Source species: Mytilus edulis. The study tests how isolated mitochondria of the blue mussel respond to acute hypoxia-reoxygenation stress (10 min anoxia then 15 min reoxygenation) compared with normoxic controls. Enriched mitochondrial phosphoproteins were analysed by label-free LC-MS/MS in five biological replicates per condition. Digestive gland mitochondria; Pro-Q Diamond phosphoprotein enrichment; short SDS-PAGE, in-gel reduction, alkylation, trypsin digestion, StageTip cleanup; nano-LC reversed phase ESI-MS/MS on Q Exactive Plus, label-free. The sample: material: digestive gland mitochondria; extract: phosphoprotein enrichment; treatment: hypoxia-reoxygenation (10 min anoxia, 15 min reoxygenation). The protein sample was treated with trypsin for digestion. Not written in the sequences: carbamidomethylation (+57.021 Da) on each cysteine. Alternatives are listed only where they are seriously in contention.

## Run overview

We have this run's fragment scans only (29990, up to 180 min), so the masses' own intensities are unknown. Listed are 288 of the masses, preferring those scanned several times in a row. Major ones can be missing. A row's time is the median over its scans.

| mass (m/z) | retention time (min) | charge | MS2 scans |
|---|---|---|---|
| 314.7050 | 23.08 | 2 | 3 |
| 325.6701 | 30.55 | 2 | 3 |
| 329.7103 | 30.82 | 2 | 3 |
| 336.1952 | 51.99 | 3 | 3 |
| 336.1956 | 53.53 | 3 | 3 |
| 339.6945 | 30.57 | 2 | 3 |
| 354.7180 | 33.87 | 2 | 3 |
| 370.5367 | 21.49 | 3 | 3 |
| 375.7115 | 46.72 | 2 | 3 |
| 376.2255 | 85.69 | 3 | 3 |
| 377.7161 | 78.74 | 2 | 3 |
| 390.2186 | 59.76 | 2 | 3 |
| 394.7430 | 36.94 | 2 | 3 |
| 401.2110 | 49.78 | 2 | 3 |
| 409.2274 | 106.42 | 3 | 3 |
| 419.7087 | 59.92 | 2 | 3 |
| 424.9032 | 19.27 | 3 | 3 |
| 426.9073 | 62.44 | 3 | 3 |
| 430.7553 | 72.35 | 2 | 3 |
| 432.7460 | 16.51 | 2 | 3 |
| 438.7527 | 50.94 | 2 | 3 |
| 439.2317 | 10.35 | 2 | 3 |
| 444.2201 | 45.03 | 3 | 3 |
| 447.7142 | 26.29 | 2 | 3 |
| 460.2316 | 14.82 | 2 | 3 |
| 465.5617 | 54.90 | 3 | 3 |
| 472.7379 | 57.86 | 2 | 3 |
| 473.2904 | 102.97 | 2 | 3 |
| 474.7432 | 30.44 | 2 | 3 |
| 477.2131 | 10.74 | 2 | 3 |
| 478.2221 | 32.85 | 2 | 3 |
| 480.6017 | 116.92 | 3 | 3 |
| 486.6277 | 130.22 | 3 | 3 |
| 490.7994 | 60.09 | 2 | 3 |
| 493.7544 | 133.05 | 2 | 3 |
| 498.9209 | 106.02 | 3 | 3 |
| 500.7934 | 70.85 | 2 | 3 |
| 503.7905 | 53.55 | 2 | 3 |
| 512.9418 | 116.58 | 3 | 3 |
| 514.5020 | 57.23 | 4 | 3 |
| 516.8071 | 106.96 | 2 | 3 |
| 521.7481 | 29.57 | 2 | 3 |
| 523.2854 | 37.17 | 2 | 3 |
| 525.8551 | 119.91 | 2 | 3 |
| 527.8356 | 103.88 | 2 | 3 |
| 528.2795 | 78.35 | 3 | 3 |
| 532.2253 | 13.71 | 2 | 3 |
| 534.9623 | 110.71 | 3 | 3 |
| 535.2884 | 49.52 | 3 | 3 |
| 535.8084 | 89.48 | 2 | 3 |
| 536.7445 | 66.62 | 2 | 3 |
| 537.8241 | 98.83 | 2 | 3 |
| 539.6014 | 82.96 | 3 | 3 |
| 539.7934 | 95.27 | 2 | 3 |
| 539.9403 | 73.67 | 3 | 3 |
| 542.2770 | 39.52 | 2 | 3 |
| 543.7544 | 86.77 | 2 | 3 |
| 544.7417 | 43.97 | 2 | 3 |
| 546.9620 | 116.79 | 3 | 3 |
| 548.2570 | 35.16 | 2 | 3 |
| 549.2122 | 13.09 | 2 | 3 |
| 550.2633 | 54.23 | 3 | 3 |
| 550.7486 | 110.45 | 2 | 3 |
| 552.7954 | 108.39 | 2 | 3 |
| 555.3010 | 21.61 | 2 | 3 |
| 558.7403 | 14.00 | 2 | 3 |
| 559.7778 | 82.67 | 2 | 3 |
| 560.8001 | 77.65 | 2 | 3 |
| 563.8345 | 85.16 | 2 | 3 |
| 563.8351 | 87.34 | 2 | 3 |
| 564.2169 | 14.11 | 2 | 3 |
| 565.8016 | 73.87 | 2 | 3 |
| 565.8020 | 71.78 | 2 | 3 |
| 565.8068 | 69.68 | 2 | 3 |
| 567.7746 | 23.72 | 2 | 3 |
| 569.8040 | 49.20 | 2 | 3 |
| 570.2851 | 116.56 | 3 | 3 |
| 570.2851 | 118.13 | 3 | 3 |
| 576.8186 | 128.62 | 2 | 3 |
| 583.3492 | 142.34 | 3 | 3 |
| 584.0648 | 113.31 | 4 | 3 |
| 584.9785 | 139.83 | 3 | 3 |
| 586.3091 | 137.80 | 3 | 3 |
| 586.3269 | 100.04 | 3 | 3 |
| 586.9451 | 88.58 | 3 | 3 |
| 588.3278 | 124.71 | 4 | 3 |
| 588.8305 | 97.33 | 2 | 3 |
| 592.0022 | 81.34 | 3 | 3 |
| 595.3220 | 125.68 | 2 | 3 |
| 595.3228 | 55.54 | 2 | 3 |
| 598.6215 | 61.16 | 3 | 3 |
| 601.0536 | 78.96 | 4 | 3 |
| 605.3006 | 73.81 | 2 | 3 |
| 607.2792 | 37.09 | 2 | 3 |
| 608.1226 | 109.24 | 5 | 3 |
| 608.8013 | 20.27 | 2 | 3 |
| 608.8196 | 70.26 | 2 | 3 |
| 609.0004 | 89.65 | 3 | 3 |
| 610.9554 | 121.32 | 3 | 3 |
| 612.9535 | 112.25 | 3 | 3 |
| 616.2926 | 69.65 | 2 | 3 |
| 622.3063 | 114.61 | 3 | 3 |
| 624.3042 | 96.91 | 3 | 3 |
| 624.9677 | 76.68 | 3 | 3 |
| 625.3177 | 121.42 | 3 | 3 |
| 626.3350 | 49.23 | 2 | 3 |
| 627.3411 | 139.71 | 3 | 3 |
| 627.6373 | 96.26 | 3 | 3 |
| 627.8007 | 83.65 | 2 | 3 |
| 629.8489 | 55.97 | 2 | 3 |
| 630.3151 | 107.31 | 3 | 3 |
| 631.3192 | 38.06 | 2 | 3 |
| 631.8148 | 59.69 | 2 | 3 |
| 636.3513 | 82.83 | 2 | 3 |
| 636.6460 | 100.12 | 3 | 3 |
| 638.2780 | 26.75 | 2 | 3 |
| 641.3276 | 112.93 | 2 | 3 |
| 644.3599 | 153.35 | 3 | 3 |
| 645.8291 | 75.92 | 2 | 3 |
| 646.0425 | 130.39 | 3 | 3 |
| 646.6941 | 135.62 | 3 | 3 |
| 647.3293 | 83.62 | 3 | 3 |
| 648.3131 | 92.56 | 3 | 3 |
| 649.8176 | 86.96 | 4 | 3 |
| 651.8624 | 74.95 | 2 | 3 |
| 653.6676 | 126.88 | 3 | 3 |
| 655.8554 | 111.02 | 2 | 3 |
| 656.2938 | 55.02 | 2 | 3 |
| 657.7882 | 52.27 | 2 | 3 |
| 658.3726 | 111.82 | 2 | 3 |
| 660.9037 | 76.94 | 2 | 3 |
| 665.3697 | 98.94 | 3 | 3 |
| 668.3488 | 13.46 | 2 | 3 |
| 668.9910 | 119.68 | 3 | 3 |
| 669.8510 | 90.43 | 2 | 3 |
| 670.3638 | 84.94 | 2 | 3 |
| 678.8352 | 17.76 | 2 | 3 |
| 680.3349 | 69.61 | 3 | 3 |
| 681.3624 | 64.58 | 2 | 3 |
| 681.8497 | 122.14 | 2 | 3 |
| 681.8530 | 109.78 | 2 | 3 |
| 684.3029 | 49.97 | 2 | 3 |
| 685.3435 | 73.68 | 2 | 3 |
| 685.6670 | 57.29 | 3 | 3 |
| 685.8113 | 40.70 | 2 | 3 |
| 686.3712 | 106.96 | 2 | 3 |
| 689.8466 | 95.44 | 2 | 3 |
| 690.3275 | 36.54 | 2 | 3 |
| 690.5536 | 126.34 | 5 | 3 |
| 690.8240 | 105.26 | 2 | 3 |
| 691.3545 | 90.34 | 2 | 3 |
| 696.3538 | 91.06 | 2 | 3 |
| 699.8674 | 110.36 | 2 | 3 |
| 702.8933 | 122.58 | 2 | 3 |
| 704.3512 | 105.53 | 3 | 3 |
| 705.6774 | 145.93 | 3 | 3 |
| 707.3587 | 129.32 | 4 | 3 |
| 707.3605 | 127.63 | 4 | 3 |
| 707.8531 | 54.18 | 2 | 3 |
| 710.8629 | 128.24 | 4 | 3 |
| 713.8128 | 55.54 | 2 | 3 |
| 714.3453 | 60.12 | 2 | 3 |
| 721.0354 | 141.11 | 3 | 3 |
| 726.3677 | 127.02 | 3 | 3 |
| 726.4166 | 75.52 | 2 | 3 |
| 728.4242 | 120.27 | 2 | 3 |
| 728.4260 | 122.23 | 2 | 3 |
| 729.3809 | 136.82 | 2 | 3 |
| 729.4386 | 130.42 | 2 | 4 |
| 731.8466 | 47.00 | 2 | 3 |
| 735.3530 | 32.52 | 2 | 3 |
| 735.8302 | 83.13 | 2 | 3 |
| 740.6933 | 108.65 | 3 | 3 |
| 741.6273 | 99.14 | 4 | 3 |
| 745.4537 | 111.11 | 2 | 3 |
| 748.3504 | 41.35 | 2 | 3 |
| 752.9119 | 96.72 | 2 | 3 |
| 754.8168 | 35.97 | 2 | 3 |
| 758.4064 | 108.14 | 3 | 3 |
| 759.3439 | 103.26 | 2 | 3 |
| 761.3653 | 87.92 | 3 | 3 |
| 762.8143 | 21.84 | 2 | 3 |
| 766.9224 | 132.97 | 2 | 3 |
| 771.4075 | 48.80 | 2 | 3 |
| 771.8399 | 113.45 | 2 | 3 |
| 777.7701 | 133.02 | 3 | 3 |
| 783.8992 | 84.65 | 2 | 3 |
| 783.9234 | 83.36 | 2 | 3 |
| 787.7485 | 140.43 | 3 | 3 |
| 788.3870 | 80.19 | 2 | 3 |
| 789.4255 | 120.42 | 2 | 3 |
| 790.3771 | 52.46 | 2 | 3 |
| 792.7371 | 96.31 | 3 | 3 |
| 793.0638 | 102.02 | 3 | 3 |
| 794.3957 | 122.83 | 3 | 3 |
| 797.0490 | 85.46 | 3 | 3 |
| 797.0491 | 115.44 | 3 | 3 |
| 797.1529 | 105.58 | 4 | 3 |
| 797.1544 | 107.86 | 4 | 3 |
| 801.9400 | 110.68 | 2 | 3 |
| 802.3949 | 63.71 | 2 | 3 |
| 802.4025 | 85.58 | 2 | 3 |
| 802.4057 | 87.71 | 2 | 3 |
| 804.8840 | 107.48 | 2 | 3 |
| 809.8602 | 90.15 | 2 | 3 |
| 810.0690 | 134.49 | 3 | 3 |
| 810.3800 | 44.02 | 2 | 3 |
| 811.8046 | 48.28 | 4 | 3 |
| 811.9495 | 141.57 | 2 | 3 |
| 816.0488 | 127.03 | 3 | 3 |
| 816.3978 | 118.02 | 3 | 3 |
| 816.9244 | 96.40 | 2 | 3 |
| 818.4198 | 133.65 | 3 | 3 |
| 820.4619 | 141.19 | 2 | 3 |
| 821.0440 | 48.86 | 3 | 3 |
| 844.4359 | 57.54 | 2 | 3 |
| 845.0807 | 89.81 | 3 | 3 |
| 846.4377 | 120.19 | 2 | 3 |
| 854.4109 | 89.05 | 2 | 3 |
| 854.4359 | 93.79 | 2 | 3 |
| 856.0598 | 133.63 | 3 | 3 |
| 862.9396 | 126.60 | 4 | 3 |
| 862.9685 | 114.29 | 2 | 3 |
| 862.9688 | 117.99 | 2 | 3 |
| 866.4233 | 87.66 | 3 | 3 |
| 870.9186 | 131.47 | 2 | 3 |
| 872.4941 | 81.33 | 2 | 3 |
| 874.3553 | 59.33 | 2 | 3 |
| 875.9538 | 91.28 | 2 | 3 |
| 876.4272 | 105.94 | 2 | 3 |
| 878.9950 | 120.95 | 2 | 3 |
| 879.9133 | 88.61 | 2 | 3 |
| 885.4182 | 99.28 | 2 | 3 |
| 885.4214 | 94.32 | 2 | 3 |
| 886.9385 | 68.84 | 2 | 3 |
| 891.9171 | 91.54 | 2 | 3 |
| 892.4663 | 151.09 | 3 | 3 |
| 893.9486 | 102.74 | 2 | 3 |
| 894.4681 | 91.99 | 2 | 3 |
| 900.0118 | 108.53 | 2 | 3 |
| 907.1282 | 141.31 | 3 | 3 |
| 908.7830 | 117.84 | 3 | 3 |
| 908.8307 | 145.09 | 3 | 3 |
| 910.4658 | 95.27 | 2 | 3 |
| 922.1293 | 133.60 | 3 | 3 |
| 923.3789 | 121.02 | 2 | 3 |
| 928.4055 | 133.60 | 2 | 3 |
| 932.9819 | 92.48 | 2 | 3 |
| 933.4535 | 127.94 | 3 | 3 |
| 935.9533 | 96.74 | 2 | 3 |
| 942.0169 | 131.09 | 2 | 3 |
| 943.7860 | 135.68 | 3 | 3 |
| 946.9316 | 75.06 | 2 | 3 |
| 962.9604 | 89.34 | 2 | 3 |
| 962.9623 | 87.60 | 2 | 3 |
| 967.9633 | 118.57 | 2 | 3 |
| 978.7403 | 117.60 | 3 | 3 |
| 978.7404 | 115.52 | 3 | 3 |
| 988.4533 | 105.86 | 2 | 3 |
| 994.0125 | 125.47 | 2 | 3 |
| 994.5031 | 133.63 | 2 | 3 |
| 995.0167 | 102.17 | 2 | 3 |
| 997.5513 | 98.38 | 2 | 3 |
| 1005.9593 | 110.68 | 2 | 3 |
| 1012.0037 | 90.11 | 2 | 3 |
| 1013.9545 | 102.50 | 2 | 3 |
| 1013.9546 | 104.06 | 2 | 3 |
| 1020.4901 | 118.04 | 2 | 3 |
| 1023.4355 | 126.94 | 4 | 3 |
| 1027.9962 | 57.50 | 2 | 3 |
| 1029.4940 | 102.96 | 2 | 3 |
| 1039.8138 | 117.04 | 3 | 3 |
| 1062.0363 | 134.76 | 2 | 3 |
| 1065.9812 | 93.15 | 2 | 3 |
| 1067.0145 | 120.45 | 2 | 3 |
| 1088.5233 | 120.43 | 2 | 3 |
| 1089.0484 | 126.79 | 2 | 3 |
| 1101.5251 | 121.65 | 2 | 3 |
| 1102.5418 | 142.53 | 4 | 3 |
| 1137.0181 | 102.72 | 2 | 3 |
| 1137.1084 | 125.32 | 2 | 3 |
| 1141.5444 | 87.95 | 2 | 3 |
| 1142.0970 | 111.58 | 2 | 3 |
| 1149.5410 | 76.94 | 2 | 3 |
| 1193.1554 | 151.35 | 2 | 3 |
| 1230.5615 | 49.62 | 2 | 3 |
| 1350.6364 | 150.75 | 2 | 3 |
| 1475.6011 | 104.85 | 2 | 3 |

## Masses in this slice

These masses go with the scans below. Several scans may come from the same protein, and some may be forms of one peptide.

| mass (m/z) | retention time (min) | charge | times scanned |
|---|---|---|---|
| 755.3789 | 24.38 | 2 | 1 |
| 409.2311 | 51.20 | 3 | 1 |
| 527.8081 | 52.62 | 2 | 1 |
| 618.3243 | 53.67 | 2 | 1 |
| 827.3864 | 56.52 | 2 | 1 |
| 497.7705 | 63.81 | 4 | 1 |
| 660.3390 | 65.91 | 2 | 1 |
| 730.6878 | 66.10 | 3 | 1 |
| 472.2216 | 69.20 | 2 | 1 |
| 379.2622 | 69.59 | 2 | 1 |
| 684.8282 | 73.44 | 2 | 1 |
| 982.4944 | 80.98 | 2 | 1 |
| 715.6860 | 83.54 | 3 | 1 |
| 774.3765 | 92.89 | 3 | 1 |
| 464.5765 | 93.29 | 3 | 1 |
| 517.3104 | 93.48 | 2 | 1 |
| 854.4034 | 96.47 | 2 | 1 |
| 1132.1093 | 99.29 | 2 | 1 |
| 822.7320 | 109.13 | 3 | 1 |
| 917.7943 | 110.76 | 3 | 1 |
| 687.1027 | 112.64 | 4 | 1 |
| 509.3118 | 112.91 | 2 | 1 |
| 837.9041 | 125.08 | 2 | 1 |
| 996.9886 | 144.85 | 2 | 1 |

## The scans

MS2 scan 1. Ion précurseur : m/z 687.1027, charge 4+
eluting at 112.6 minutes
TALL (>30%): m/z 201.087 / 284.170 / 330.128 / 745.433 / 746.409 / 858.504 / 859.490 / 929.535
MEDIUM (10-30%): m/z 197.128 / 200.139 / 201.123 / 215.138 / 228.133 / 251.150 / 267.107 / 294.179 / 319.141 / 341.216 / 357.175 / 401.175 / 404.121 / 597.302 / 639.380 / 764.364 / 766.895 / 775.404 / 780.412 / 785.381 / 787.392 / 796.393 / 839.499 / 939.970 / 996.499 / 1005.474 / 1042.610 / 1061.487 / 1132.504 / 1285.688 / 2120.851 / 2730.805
Rank 1: NGFSPLHLAAQEGHTDMVSLLLEHK picked at isotope +1 [very likely]
Protein: ANK (MEDL_67026, A0A8S3VL63)
Fragment assignments:
* 284.170 = y2
* 839.499 = y7
* 639.380 = y5
* 1285.688 = y11
* 939.970 = y17^2+
* 319.141 = b3
* 796.393 = y14-NH3^2+
* 996.499 = y18^2+
* 780.412 = y21^3+

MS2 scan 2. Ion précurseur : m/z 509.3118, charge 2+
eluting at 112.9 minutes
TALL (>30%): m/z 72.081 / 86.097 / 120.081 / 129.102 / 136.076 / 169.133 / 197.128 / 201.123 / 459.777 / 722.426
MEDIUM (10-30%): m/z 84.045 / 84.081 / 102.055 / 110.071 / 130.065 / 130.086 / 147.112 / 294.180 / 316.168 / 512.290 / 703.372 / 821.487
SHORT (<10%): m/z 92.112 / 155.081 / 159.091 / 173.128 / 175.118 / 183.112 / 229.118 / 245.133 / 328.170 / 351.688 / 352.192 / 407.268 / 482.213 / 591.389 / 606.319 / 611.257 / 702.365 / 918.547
Rank 1: VPVMLALFK [near certain]
Protein: SEL1 (MEDL_1720, A0A8S3PQL9)
Fragment assignments:
* 86.097 = immonium L/I
* 169.133 = a2
* 120.081 = immonium F
* 72.081 = immonium V
* 722.426 = y6
* 197.128 = b2
* 459.777 = y8^2+
* 129.102 = y1-H2O
* 147.112 = y1
* 821.487 = y7
* 84.081 = immonium K-NH3
* 294.180 = y2
* 512.290 = internal PVMLA
* 130.086 = y1-NH3
* 316.168 = internal MLA
* 591.389 = y5
* 328.170 = internal PVM
* 918.547 = y8
* 407.268 = y3
* 245.133 = internal ML

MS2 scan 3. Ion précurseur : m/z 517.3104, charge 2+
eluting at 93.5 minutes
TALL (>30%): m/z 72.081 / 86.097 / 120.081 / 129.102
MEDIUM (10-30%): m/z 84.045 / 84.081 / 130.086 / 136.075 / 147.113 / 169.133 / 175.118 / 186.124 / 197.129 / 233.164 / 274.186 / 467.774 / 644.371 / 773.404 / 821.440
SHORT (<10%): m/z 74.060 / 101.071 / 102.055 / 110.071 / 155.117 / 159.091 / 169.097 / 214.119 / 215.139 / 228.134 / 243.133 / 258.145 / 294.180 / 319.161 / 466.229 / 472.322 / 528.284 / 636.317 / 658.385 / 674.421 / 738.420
Compared with scan 2, the neutral mass is about 16.00 Da heavier. The peaks in common include scan 2's b2, y1 and y2. Shifted by that mass, divided by the ion's charge: scan 2's y6 to 738.420, y8^2+ to 467.774.
Rank 1: VPVM(ox)LALFK [near certain]
Protein: SEL1 (MEDL_1720, A0A8S3PQL9)
Fragment assignments:
* 86.097 = immonium L/I
* 120.081 = immonium F
* 72.081 = immonium V
* 129.102 = y1-H2O
* 84.081 = immonium K-NH3
* 147.113 = y1
* 169.133 = a2
* 130.086 = y1-NH3
* 197.129 = b2
* 467.774 = y8^2+
* 738.420 = y6
* 674.421 = y6-CH4SO
* 528.284 = internal PVM(ox)LA
* 294.180 = y2

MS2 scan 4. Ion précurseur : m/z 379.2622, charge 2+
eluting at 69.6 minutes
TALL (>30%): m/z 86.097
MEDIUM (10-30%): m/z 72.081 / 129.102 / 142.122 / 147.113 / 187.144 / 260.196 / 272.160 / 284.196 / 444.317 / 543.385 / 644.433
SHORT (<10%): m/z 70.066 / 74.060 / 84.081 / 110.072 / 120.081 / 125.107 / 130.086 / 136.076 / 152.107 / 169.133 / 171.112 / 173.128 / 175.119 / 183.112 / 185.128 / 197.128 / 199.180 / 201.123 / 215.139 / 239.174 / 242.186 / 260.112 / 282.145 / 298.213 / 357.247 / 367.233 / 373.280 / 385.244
Rank 1: LTVALLK [very likely]
Protein: GRIN (MEDL_47377, A0A8S3TM85)
Fragment assignments:
* 86.097 = immonium L/I
* 187.144 = a2
* 260.196 = y2
* 644.433 = y6
* 543.385 = y5
* 444.317 = y4
* 284.196 = internal VAL
* 272.160 = internal TVA
* 147.113 = y1
* 72.081 = immonium V
* 129.102 = y1-H2O
* 215.139 = b2
* 171.112 = internal VA
* 201.123 = internal TV
* 373.280 = y3
* 385.244 = b4
* 84.081 = immonium K-NH3
* 130.086 = y1-NH3
* 173.128 = internal TV-CO
* 197.128 = b2-H2O
* 185.128 = internal AL
* 242.186 = y2-H2O
* 74.060 = immonium T
* 367.233 = b4-H2O
* 357.247 = a4
* 183.112 = internal TV-H2O
* 298.213 = internal ALL

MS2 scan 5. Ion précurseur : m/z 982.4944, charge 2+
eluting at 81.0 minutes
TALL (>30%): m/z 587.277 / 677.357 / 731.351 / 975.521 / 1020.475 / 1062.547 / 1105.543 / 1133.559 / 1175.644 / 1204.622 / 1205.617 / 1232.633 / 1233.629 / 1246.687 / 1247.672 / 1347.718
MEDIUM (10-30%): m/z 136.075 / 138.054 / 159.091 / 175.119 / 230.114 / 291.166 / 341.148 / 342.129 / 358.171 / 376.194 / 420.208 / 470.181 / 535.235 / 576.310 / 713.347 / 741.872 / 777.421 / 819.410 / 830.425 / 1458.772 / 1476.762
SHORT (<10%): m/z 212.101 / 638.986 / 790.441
Rank 1: VRESDGSFAAIVPVDEGSK picked at isotope +1 [very likely]
Protein: GRIN (MEDL_47377, A0A8S3TM85)
Fragment assignments:
* 731.351 = y7
* 1233.629 = b12 isotope
* 1232.633 = b12
* 1020.475 = b10
* 587.277 = b5
* 1133.559 = b11
* 291.166 = y3
* 830.425 = y8
* 420.208 = y4
* 535.235 = y5
* 713.347 = y7-H2O

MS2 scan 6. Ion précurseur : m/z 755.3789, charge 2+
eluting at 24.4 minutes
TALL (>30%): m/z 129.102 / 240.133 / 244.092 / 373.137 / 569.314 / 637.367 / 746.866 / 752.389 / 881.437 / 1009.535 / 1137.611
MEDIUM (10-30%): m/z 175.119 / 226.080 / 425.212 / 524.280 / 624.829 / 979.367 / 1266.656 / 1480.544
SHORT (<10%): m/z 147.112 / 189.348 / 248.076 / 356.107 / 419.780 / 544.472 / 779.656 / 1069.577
Rank 1: NEEKKEDIVYSR [near certain]
Protein: Anoctamin (MEDL_32755, A0A8S3SME7)
Fragment assignments:
* 1009.535 = y8
* 881.437 = y7
* 752.389 = y6
* 637.367 = y5
* 746.866 = p-NH3^2+
* 244.092 = b2
* 569.314 = y9^2+
* 1137.611 = y9
* 373.137 = b3
* 425.212 = y3
* 1266.656 = y10
* 624.829 = y10-H2O^2+
* 524.280 = y4
* 175.119 = y1
* 226.080 = b2-H2O
* 356.107 = b3-NH3

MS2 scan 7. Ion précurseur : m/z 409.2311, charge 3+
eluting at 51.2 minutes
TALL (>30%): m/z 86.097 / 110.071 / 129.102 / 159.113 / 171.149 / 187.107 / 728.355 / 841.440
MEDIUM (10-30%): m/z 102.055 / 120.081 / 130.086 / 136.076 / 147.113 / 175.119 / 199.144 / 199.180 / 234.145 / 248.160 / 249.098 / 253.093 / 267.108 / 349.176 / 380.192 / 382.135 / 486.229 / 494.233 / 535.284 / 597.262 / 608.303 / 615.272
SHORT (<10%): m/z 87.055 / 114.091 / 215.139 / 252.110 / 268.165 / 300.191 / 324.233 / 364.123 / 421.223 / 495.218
Rank 1: VVSVLLEHDSK [near certain]
Protein: ANK (MEDL_67026, A0A8S3VL63)
Fragment assignments:
* 86.097 = immonium L/I
* 159.113 = internal VS-CO
* 171.149 = a2
* 841.440 = y7
* 187.107 = internal VS
* 129.102 = y1-H2O
* 728.355 = y6
* 110.071 = immonium H
* 486.229 = y4
* 615.272 = y5
* 147.113 = y1
* 253.093 = internal HD
* 234.145 = y2
* 130.086 = y1-NH3
* 267.108 = internal EH
* 102.055 = immonium E
* 199.144 = b2
* 249.098 = internal EH-H2O
* 382.135 = internal EHD
* 380.192 = internal LEH
* 597.262 = y5-H2O
* 300.191 = internal SVL
* 495.218 = internal LEHD
* 268.165 = b3-H2O
* 364.123 = internal EHD-H2O
* 421.223 = y7^2+

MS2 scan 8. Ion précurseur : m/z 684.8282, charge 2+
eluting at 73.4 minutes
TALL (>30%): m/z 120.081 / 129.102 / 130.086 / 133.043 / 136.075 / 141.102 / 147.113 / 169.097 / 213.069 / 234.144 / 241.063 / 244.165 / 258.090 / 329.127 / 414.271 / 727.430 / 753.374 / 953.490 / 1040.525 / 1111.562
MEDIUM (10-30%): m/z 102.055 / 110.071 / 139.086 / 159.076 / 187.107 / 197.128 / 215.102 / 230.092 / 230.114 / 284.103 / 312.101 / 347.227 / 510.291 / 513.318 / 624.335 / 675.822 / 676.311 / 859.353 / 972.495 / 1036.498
Rank 1: CPASSLENYISK [near certain]
Protein: GRIN (MEDL_47377, A0A8S3TM85)
Fragment assignments:
* 329.127 = b3
* 129.102 = y1-H2O
* 234.144 = y2
* 136.075 = immonium Y
* 1040.525 = y9
* 133.043 = a1
* 147.113 = y1
* 1111.562 = y10
* 953.490 = y8
* 141.102 = internal PA-CO
* 130.086 = y1-NH3
* 169.097 = internal PA
* 753.374 = y6
* 258.090 = b2
* 347.227 = y3
* 159.076 = internal AS
* 624.335 = y5
* 676.311 = p-NH3^2+
* 510.291 = y4
* 859.353 = b8
* 102.055 = immonium E
* 230.092 = a2
* 675.822 = p-H2O^2+

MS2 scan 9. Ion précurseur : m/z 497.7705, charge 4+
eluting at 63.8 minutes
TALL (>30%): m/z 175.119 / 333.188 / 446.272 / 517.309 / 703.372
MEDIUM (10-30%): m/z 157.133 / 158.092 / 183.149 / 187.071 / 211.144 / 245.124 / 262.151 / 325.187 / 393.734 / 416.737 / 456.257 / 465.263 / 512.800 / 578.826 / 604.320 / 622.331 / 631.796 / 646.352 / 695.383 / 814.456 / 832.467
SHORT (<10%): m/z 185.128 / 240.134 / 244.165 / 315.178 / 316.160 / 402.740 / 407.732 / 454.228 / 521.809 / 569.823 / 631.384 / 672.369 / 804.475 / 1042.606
Rank 1: EKLNHPLPLNEGEALASR [near certain]
Protein: ANK (MEDL_67026, A0A8S3VL63)
Fragment assignments:
* 517.309 = y5
* 333.188 = y3
* 446.272 = y4
* 175.119 = y1
* 703.372 = y7
* 646.352 = y6
* 832.467 = b7
* 183.149 = internal PL-CO
* 325.187 = internal PLN
* 622.331 = b5
* 814.456 = b7-H2O
* 158.092 = y1-NH3
* 262.151 = y2
* 578.826 = b10^2+
* 245.124 = y2-NH3
* 157.133 = internal AL-CO
* 604.320 = b5-H2O
* 211.144 = internal PL
* 512.800 = b9-H2O^2+
* 187.071 = internal EG
* 416.737 = b7^2+
* 456.257 = b8-H2O^2+
* 465.263 = b8^2+
* 1042.606 = b9
* 316.160 = y3-NH3
* 185.128 = internal AL
* 521.809 = b9^2+
* 804.475 = a7
* 569.823 = b10-H2O^2+
* 407.732 = b7-H2O^2+
* 454.228 = internal PLNE
* 240.134 = b2-H2O
* 315.178 = y3-H2O

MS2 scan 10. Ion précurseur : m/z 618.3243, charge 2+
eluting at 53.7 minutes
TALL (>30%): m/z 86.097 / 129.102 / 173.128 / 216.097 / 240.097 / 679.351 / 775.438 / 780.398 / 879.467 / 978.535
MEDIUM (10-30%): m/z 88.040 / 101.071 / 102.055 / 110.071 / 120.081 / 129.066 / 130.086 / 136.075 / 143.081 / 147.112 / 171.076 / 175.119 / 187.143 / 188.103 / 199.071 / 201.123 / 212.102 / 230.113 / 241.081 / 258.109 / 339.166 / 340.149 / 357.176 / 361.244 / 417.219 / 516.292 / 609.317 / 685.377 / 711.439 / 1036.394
Rank 1: QEVVTYVNAGR [near certain]
Protein: Integrin alpha third immunoglobulin-like domain-containing protein (MEDL_67670, A0A8S3VMP7)
Fragment assignments:
* 780.398 = y7
* 879.467 = y8
* 978.535 = y9
* 679.351 = y6
* 240.097 = b2-H2O
* 173.128 = internal VT-CO
* 136.075 = immonium Y
* 258.109 = b2
* 516.292 = y5
* 175.119 = y1
* 339.166 = b3-H2O
* 101.071 = a1
* 230.113 = a2
* 609.317 = p-H2O^2+
* 102.055 = immonium E
* 357.176 = b3
* 201.123 = internal VT
* 340.149 = b3-NH3
* 129.066 = internal AG
* 417.219 = y4
* 241.081 = b2-NH3

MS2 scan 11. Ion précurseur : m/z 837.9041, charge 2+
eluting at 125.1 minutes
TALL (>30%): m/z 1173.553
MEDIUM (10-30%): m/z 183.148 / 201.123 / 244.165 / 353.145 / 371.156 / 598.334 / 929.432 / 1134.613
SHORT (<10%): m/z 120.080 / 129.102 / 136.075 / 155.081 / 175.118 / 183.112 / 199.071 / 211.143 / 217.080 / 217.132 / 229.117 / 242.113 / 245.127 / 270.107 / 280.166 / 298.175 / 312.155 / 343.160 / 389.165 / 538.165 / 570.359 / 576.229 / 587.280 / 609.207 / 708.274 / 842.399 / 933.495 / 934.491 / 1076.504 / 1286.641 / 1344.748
Rank 1: ESATLPFSEDFYLR [near certain]
Protein: ANK (MEDL_67026, A0A8S3VL63)
Fragment assignments:
* 1173.553 = y9
* 598.334 = y4
* 183.148 = internal LP-CO
* 371.156 = b4-H2O
* 929.432 = y7
* 136.075 = immonium Y
* 120.080 = immonium F
* 175.118 = y1
* 1076.504 = y8
* 270.107 = b3-H2O
* 1286.641 = y10
* 199.071 = b2-H2O
* 587.280 = y9^2+
* 576.229 = internal PFSED
* 217.132 = internal PF-CO
* 842.399 = y6
* 245.127 = internal PF
* 389.165 = b4
* 211.143 = internal LP
* 217.080 = b2

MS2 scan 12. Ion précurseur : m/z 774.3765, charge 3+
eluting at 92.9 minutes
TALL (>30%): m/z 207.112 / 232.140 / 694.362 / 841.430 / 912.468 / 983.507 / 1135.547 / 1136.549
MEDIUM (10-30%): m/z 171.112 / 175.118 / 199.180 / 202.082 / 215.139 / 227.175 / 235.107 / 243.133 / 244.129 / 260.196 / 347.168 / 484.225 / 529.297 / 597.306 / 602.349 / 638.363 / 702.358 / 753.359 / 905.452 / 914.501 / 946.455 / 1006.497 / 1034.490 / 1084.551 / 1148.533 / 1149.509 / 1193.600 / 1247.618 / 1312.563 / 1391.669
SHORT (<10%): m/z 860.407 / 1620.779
Rank 1: IGVSNMVNNGSYTAAFPLHDGR picked at isotope +1 [likely] / IGVSNMVN(deam)NGSYTAAFPLHDGR [long shot] / IGVSNMVNN(deam)GSYTAAFPLHDGR [long shot]
A deamidated peptide is hard to tell from a heavier isotope of the unmodified one.
Protein: Anoctamin (MEDL_32755, A0A8S3SME7)
Fragment assignments (best match):
* 694.362 = y6
* 912.468 = y8
* 841.430 = y7
* 983.507 = y9
* 232.140 = y2
* 1084.551 = y10
* 753.359 = y14^2+
* 202.082 = internal SN
* 1247.618 = y11
* 484.225 = y4
* 1391.669 = y13
* 597.306 = y5
* 175.118 = y1
* 171.112 = b2
* 244.129 = internal GVS
* 347.168 = y3

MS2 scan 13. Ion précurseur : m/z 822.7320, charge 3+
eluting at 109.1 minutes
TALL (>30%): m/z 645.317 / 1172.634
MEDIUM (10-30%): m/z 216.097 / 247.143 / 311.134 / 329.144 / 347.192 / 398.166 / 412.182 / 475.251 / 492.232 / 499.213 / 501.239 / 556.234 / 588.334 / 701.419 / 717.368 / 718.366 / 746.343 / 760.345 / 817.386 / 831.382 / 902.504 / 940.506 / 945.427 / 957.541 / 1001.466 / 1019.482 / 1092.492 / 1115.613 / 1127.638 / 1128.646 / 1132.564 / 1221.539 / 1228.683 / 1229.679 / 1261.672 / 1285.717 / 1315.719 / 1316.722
Rank 1: KNQM(ox)DIATTLLEFNADPNAESK [very likely]
Protein: ANK (MEDL_67026, A0A8S3VL63)
Fragment assignments:
* 645.317 = y6
* 1001.466 = b9-H2O
* 945.427 = y9
* 1019.482 = b9
* 1092.492 = y10
* 1132.564 = b10
* 760.345 = y7
* 746.343 = b6
* 398.166 = internal NADP
* 817.386 = b7
* 501.239 = b9-H2O^2+
* 1221.539 = y11
* 831.382 = y8
* 412.182 = internal PNAE
* 499.213 = internal PNAES

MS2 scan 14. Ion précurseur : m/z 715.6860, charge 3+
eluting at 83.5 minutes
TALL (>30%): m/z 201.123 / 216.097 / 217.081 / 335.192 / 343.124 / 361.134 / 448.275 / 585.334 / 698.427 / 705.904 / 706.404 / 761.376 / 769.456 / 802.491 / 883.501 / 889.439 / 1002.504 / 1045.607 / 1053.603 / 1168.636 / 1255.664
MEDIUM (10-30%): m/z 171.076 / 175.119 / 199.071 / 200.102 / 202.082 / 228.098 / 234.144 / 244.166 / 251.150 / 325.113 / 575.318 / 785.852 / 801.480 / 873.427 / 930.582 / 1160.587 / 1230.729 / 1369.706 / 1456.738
Rank 1: GSTDINTSNSN(deam)GLNALHLTSK [near certain]
Protein: ANK (MEDL_67026, A0A8S3VL63)
Fragment assignments:
* 585.334 = y5
* 1168.636 = y11
* 883.501 = y8
* 1255.664 = y12
* 1053.603 = y10
* 361.134 = b4
* 335.192 = y3
* 343.124 = b4-H2O
* 448.275 = y4
* 216.097 = internal NT
* 769.456 = y7
* 217.081 = internal TD
* 234.144 = y2
* 1369.706 = y13
* 251.150 = internal LH
* 228.098 = b3-H2O
* 199.071 = internal TD-H2O
* 1456.738 = y14
* 202.082 = internal SN

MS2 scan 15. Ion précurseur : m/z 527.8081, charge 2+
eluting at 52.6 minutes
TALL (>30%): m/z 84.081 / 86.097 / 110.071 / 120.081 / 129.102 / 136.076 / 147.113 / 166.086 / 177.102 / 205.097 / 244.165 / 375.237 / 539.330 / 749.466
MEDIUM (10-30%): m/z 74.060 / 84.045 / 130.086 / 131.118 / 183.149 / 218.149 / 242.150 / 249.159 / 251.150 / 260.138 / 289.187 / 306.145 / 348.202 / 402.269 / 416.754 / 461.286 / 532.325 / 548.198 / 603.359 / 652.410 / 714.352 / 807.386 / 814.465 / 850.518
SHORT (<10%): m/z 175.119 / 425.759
Rank 1: GFTPLHIAAK [near certain]
Protein: ANK (MEDL_67026, A0A8S3VL63)
Fragment assignments:
* 177.102 = a2
* 86.097 = immonium L/I
* 120.081 = immonium F
* 205.097 = b2
* 749.466 = y7
* 129.102 = y1-H2O
* 110.071 = immonium H
* 375.237 = y7^2+
* 84.081 = immonium K-NH3
* 147.113 = y1
* 539.330 = y5
* 348.202 = internal PLH
* 130.086 = y1-NH3
* 74.060 = immonium T
* 603.359 = internal PLHIAA
* 652.410 = y6
* 251.150 = internal LH
* 532.325 = internal PLHIA
* 461.286 = internal PLHI
* 402.269 = y4
* 218.149 = y2
* 306.145 = b3
* 289.187 = y3
* 850.518 = y8
* 416.754 = y8-H2O^2+
* 425.759 = y8^2+

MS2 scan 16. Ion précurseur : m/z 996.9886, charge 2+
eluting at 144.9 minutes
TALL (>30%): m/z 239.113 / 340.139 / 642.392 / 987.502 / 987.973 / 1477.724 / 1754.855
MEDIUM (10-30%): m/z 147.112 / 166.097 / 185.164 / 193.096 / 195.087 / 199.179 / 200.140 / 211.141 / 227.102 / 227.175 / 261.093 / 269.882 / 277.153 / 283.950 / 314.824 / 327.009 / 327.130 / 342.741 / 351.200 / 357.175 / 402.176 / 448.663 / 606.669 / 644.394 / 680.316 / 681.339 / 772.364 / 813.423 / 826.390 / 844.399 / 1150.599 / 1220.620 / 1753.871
Rank 1: unassigned

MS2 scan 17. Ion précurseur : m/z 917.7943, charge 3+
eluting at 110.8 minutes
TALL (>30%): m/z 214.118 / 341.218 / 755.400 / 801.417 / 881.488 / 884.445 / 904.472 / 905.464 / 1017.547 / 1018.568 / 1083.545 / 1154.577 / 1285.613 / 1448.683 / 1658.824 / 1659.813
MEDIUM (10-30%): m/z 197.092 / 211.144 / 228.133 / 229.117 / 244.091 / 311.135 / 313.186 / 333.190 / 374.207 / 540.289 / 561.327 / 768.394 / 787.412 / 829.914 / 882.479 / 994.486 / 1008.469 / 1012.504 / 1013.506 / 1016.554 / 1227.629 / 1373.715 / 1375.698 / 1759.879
Rank 1: VNVQAQFGFTPLYMAAQEGHSEVVK picked at isotope +1 [near certain]
Protein: ANK (MEDL_67026, A0A8S3VL63)
Fragment assignments:
* 1659.813 = y15 isotope
* 214.118 = b2
* 1658.824 = y15
* 1154.577 = y11
* 1285.613 = y12
* 1083.545 = y10
* 755.400 = y7
* 884.445 = y8
* 1448.683 = y13
* 829.914 = y15^2+
* 313.186 = b3
* 228.133 = internal VQ
* 197.092 = b2-NH3
* 374.207 = internal PLY
* 787.412 = b7
* 561.327 = y5
* 1759.879 = y16
* 229.117 = internal EV
* 994.486 = y9-H2O
* 1013.506 = y9 isotope
* 1012.504 = y9
* 211.144 = internal PL

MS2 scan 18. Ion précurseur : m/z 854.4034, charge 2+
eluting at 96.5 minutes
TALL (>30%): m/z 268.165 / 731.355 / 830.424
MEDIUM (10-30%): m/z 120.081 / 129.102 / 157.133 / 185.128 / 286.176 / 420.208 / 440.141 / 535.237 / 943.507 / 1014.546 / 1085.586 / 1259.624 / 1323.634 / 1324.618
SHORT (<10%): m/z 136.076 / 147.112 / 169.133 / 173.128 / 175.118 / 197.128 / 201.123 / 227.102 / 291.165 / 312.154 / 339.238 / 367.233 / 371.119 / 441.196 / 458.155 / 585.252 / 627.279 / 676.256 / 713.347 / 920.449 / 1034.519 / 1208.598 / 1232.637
Rank 1: ESDGSFAAIVPVDEGSK [very likely]
Protein: GRIN (MEDL_47377, A0A8S3TM85)
Fragment assignments:
* 731.355 = y7
* 830.424 = y8
* 1014.546 = y10
* 535.237 = y5
* 1085.586 = y11
* 420.208 = y4
* 185.128 = internal AI
* 120.081 = immonium F
* 943.507 = y9
* 157.133 = internal AI-CO
* 129.102 = y1-H2O
* 371.119 = b4-H2O
* 197.128 = internal VP
* 713.347 = y7-H2O
* 458.155 = b5-H2O
* 676.256 = b7-H2O
* 312.154 = internal PVD
* 585.252 = internal PVDEGS
* 441.196 = internal PVDE
* 291.165 = y3
* 169.133 = internal VP-CO
* 147.112 = y1

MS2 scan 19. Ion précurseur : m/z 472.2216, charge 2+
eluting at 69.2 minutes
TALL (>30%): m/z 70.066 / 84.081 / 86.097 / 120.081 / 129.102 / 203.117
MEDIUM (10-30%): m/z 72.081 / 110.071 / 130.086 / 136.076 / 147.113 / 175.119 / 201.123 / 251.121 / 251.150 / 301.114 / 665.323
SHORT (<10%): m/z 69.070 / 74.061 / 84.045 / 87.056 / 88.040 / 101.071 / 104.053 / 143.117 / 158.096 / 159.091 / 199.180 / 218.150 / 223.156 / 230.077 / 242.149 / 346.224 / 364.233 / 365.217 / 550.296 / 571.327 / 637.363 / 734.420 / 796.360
Rank 1: FMDNAFAK [near certain]
Protein: Gamma-soluble NSF attachment protein (MEDL_6358, A0A8S3QAW8)
Fragment assignments:
* 120.081 = immonium F
* 129.102 = y1-H2O
* 84.081 = immonium K-NH3
* 251.121 = a2
* 665.323 = y6
* 301.114 = internal DNA
* 147.113 = y1
* 130.086 = y1-NH3
* 201.123 = y2-NH3
* 218.150 = y2
* 796.360 = y7
* 104.053 = immonium M
* 365.217 = y3
* 87.056 = immonium N
* 550.296 = y5
* 88.040 = immonium D

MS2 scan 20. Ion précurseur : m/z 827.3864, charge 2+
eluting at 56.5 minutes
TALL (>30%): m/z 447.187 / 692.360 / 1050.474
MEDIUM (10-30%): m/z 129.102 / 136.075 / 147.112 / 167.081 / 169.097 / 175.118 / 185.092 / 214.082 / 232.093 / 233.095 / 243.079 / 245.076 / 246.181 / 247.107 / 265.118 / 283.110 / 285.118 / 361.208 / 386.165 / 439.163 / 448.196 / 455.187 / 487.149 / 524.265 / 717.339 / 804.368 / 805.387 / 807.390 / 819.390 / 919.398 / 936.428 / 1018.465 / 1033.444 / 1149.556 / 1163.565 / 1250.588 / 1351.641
Rank 1: SGSATSINEDPAYDVK [near certain]
Protein: Phosphodiesterase (MEDL_35762, A0A8S3SNM4)
Fragment assignments:
* 692.360 = y6
* 1050.474 = y9
* 447.187 = internal DPAY
* 1250.588 = y11
* 214.082 = b3-H2O
* 919.398 = y8-NH3
* 245.076 = internal ED
* 136.075 = immonium Y
* 807.390 = y7
* 361.208 = y3
* 1163.565 = y10
* 246.181 = y2
* 1351.641 = y12
* 524.265 = y4
* 386.165 = b5-H2O
* 936.428 = y8
* 129.102 = y1-H2O
* 147.112 = y1
* 232.093 = b3
* 285.118 = b4-H2O
* 1033.444 = y9-NH3
* 169.097 = internal PA

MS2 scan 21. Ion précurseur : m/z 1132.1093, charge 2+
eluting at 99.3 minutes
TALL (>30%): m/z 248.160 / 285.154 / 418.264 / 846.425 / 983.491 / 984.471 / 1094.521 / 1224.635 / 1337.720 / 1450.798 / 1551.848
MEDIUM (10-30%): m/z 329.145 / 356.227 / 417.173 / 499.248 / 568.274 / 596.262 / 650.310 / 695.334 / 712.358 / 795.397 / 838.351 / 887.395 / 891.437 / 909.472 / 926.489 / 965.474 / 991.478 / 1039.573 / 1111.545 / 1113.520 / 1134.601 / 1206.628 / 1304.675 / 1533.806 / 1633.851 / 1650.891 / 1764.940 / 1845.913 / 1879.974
Rank 1: LGNVDNVTLLLQHGANADAVTK [near certain]
Protein: ANK (MEDL_67026, A0A8S3VL63)
Fragment assignments:
* 1551.848 = y15
* 1224.635 = y12
* 846.425 = y9
* 1337.720 = y13
* 983.491 = y10
* 1450.798 = y14
* 248.160 = y2
* 1094.521 = y11-NH3
* 285.154 = b3
* 418.264 = y4
* 499.248 = b5
* 596.262 = b6-NH3
* 1111.545 = y11
* 1879.974 = y18
* 329.145 = internal NVD
* 1845.913 = b18
* 1039.573 = b10
* 909.472 = b9-NH3
* 712.358 = b7
* 695.334 = b7-NH3
* 1764.940 = y17
* 1650.891 = y16
* 795.397 = b8-H2O
* 965.474 = y10-H2O
* 1206.628 = y12-H2O
* 926.489 = b9

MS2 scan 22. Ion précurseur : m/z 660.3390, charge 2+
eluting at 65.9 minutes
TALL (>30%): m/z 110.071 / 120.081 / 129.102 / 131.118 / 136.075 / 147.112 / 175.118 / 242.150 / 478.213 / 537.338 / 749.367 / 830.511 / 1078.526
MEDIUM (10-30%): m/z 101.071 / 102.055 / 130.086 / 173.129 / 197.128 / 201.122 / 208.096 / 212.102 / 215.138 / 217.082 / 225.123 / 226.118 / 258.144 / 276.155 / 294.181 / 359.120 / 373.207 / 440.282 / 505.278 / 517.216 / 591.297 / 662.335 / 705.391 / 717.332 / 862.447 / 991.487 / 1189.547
Rank 1: LQSEISALSDEK [near certain]
Protein: PH domain-containing protein (MEDL_31918, A0A8S3SN12)
Fragment assignments:
* 129.102 = y1-H2O
* 1078.526 = y10
* 749.367 = y7
* 147.112 = y1
* 242.150 = b2
* 478.213 = y4
* 130.086 = y1-NH3
* 862.447 = y8
* 225.123 = b2-NH3
* 662.335 = y6
* 102.055 = immonium E
* 591.297 = y5
* 991.487 = y9
* 276.155 = y2
* 1189.547 = y11-NH3
* 101.071 = immonium Q
* 258.144 = y2-H2O

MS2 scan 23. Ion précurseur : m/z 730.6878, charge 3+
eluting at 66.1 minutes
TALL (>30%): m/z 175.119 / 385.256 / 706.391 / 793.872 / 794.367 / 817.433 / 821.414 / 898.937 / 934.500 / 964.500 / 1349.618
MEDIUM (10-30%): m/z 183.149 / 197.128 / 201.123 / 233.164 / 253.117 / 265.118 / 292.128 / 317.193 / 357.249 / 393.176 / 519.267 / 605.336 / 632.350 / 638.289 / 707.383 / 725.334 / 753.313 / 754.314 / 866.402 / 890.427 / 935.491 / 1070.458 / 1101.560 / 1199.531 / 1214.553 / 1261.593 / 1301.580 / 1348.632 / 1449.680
Rank 1: AGYTPLHTSCHFGQINMVR picked at isotope +1 [near certain]
Protein: ANK (MEDL_67026, A0A8S3VL63)
Fragment assignments:
* 817.433 = y7
* 964.500 = y8
* 175.119 = y1
* 898.937 = y15^2+
* 794.367 = y13^2+ isotope
* 793.872 = y13^2+
* 1101.560 = y9
* 1348.632 = y11
* 1449.680 = y12
* 725.334 = y12^2+
* 1070.458 = b10-H2O
* 519.267 = y4
* 890.427 = y15-NH3^2+
* 632.350 = y5
* 292.128 = b3
* 1261.593 = y10
* 393.176 = b4
* 265.118 = internal YT

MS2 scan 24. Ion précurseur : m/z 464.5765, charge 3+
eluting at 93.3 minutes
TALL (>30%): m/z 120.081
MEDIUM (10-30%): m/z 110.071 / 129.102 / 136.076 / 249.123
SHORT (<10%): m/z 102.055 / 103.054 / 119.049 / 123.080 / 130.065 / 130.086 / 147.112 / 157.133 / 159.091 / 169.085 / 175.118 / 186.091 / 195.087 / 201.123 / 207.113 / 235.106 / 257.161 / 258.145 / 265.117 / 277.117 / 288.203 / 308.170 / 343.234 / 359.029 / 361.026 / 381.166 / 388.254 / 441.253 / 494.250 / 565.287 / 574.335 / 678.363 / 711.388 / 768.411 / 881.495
Rank 1: FEYAIGHWLQK [near certain]
Protein: chitin synthase (MEDL_31899, A0A8S3SGY3)
Fragment assignments:
* 120.081 = immonium F
* 136.076 = immonium Y
* 249.123 = a2
* 129.102 = y1-H2O
* 110.071 = immonium H
* 130.086 = y1-NH3
* 207.113 = internal YA-CO
* 768.411 = y6
* 235.106 = internal YA
* 147.112 = y1
* 381.166 = internal GHW
* 494.250 = internal IGHW
* 258.145 = y2-NH3
* 574.335 = y4
* 195.087 = internal GH
* 159.091 = immonium W
* 102.055 = immonium E
* 881.495 = y7
* 565.287 = internal HWLQ
* 441.253 = y7^2+
* 257.161 = y2-H2O
* 388.254 = y3
* 277.117 = b2
* 711.388 = y5
* 308.170 = internal IGH

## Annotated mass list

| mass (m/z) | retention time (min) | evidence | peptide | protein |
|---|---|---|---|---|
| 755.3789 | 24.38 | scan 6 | NEEKKEDIVYSR | Anoctamin (A0A8S3SME7) |
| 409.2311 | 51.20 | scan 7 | VVSVLLEHDSK | ANK (A0A8S3VL63) |
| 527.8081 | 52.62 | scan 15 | GFTPLHIAAK | ANK (A0A8S3VL63) |
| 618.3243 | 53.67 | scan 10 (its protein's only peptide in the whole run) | QEVVTYVNAGR | Integrin alpha third immunoglobulin-like domain-containing protein (A0A8S3VMP7) (rests on one peptide) |
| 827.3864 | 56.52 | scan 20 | SGSATSINEDPAYDVK | Phosphodiesterase (A0A8S3SNM4) |
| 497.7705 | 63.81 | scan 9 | EKLNHPLPLNEGEALASR | ANK (A0A8S3VL63) |
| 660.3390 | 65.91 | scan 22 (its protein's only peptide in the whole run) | LQSEISALSDEK | PH domain-containing protein (A0A8S3SN12) (rests on one peptide) |
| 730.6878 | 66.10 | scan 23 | AGYTPLHTSCHFGQINMVR picked at isotope +1 | ANK (A0A8S3VL63) |
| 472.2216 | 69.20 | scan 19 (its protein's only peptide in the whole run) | FMDNAFAK | Gamma-soluble NSF attachment protein (A0A8S3QAW8) (rests on one peptide) |
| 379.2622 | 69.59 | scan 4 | LTVALLK | GRIN (A0A8S3TM85) |
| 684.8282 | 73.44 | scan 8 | CPASSLENYISK | GRIN (A0A8S3TM85) |
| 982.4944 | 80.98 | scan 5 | VRESDGSFAAIVPVDEGSK picked at isotope +1 | GRIN (A0A8S3TM85) |
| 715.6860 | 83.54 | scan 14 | GSTDINTSNSN(deam)GLNALHLTSK | ANK (A0A8S3VL63) |
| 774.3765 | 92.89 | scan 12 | IGVSNMVNNGSYTAAFPLHDGR picked at isotope +1 (uncertain) | Anoctamin (A0A8S3SME7) |
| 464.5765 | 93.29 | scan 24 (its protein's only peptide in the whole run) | FEYAIGHWLQK | chitin synthase (A0A8S3SGY3) (rests on one peptide) |
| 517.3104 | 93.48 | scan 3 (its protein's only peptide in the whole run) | VPVM(ox)LALFK | SEL1 (A0A8S3PQL9) (rests on one peptide) |
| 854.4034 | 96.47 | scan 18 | ESDGSFAAIVPVDEGSK | GRIN (A0A8S3TM85) |
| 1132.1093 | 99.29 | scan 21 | LGNVDNVTLLLQHGANADAVTK | ANK (A0A8S3VL63) |
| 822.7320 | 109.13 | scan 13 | KNQM(ox)DIATTLLEFNADPNAESK | ANK (A0A8S3VL63) |
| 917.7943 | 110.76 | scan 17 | VNVQAQFGFTPLYMAAQEGHSEVVK picked at isotope +1 | ANK (A0A8S3VL63) |
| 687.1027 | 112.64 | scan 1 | NGFSPLHLAAQEGHTDMVSLLLEHK picked at isotope +1 | ANK (A0A8S3VL63) |
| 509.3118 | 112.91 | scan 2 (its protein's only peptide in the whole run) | VPVMLALFK | SEL1 (A0A8S3PQL9) (rests on one peptide) |
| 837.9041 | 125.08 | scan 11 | ESATLPFSEDFYLR | ANK (A0A8S3VL63) |
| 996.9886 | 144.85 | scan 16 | unlabelled | - |

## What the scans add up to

- Scans 1, 7, 9, 11, 13, 14, 15, 17, 21 and 23: 10 peptides of ANK (MEDL_67026, A0A8S3VL63). These scans cover residues 46-66, 116-140, 171-181, 503-524, 559-568, 635-681, 723-741, 1054-1067 and 1244-1261 of its 1274 residues.
- Scans 4, 5, 8 and 18: 4 peptides of GRIN (MEDL_47377, A0A8S3TM85). These scans cover residues 285-303, 337-343 and 366-377 of its 462 residues.
- Scans 6 and 12: 2 peptides of Anoctamin (MEDL_32755, A0A8S3SME7). These scans cover residues 295-316 and 641-652 of its 892 residues.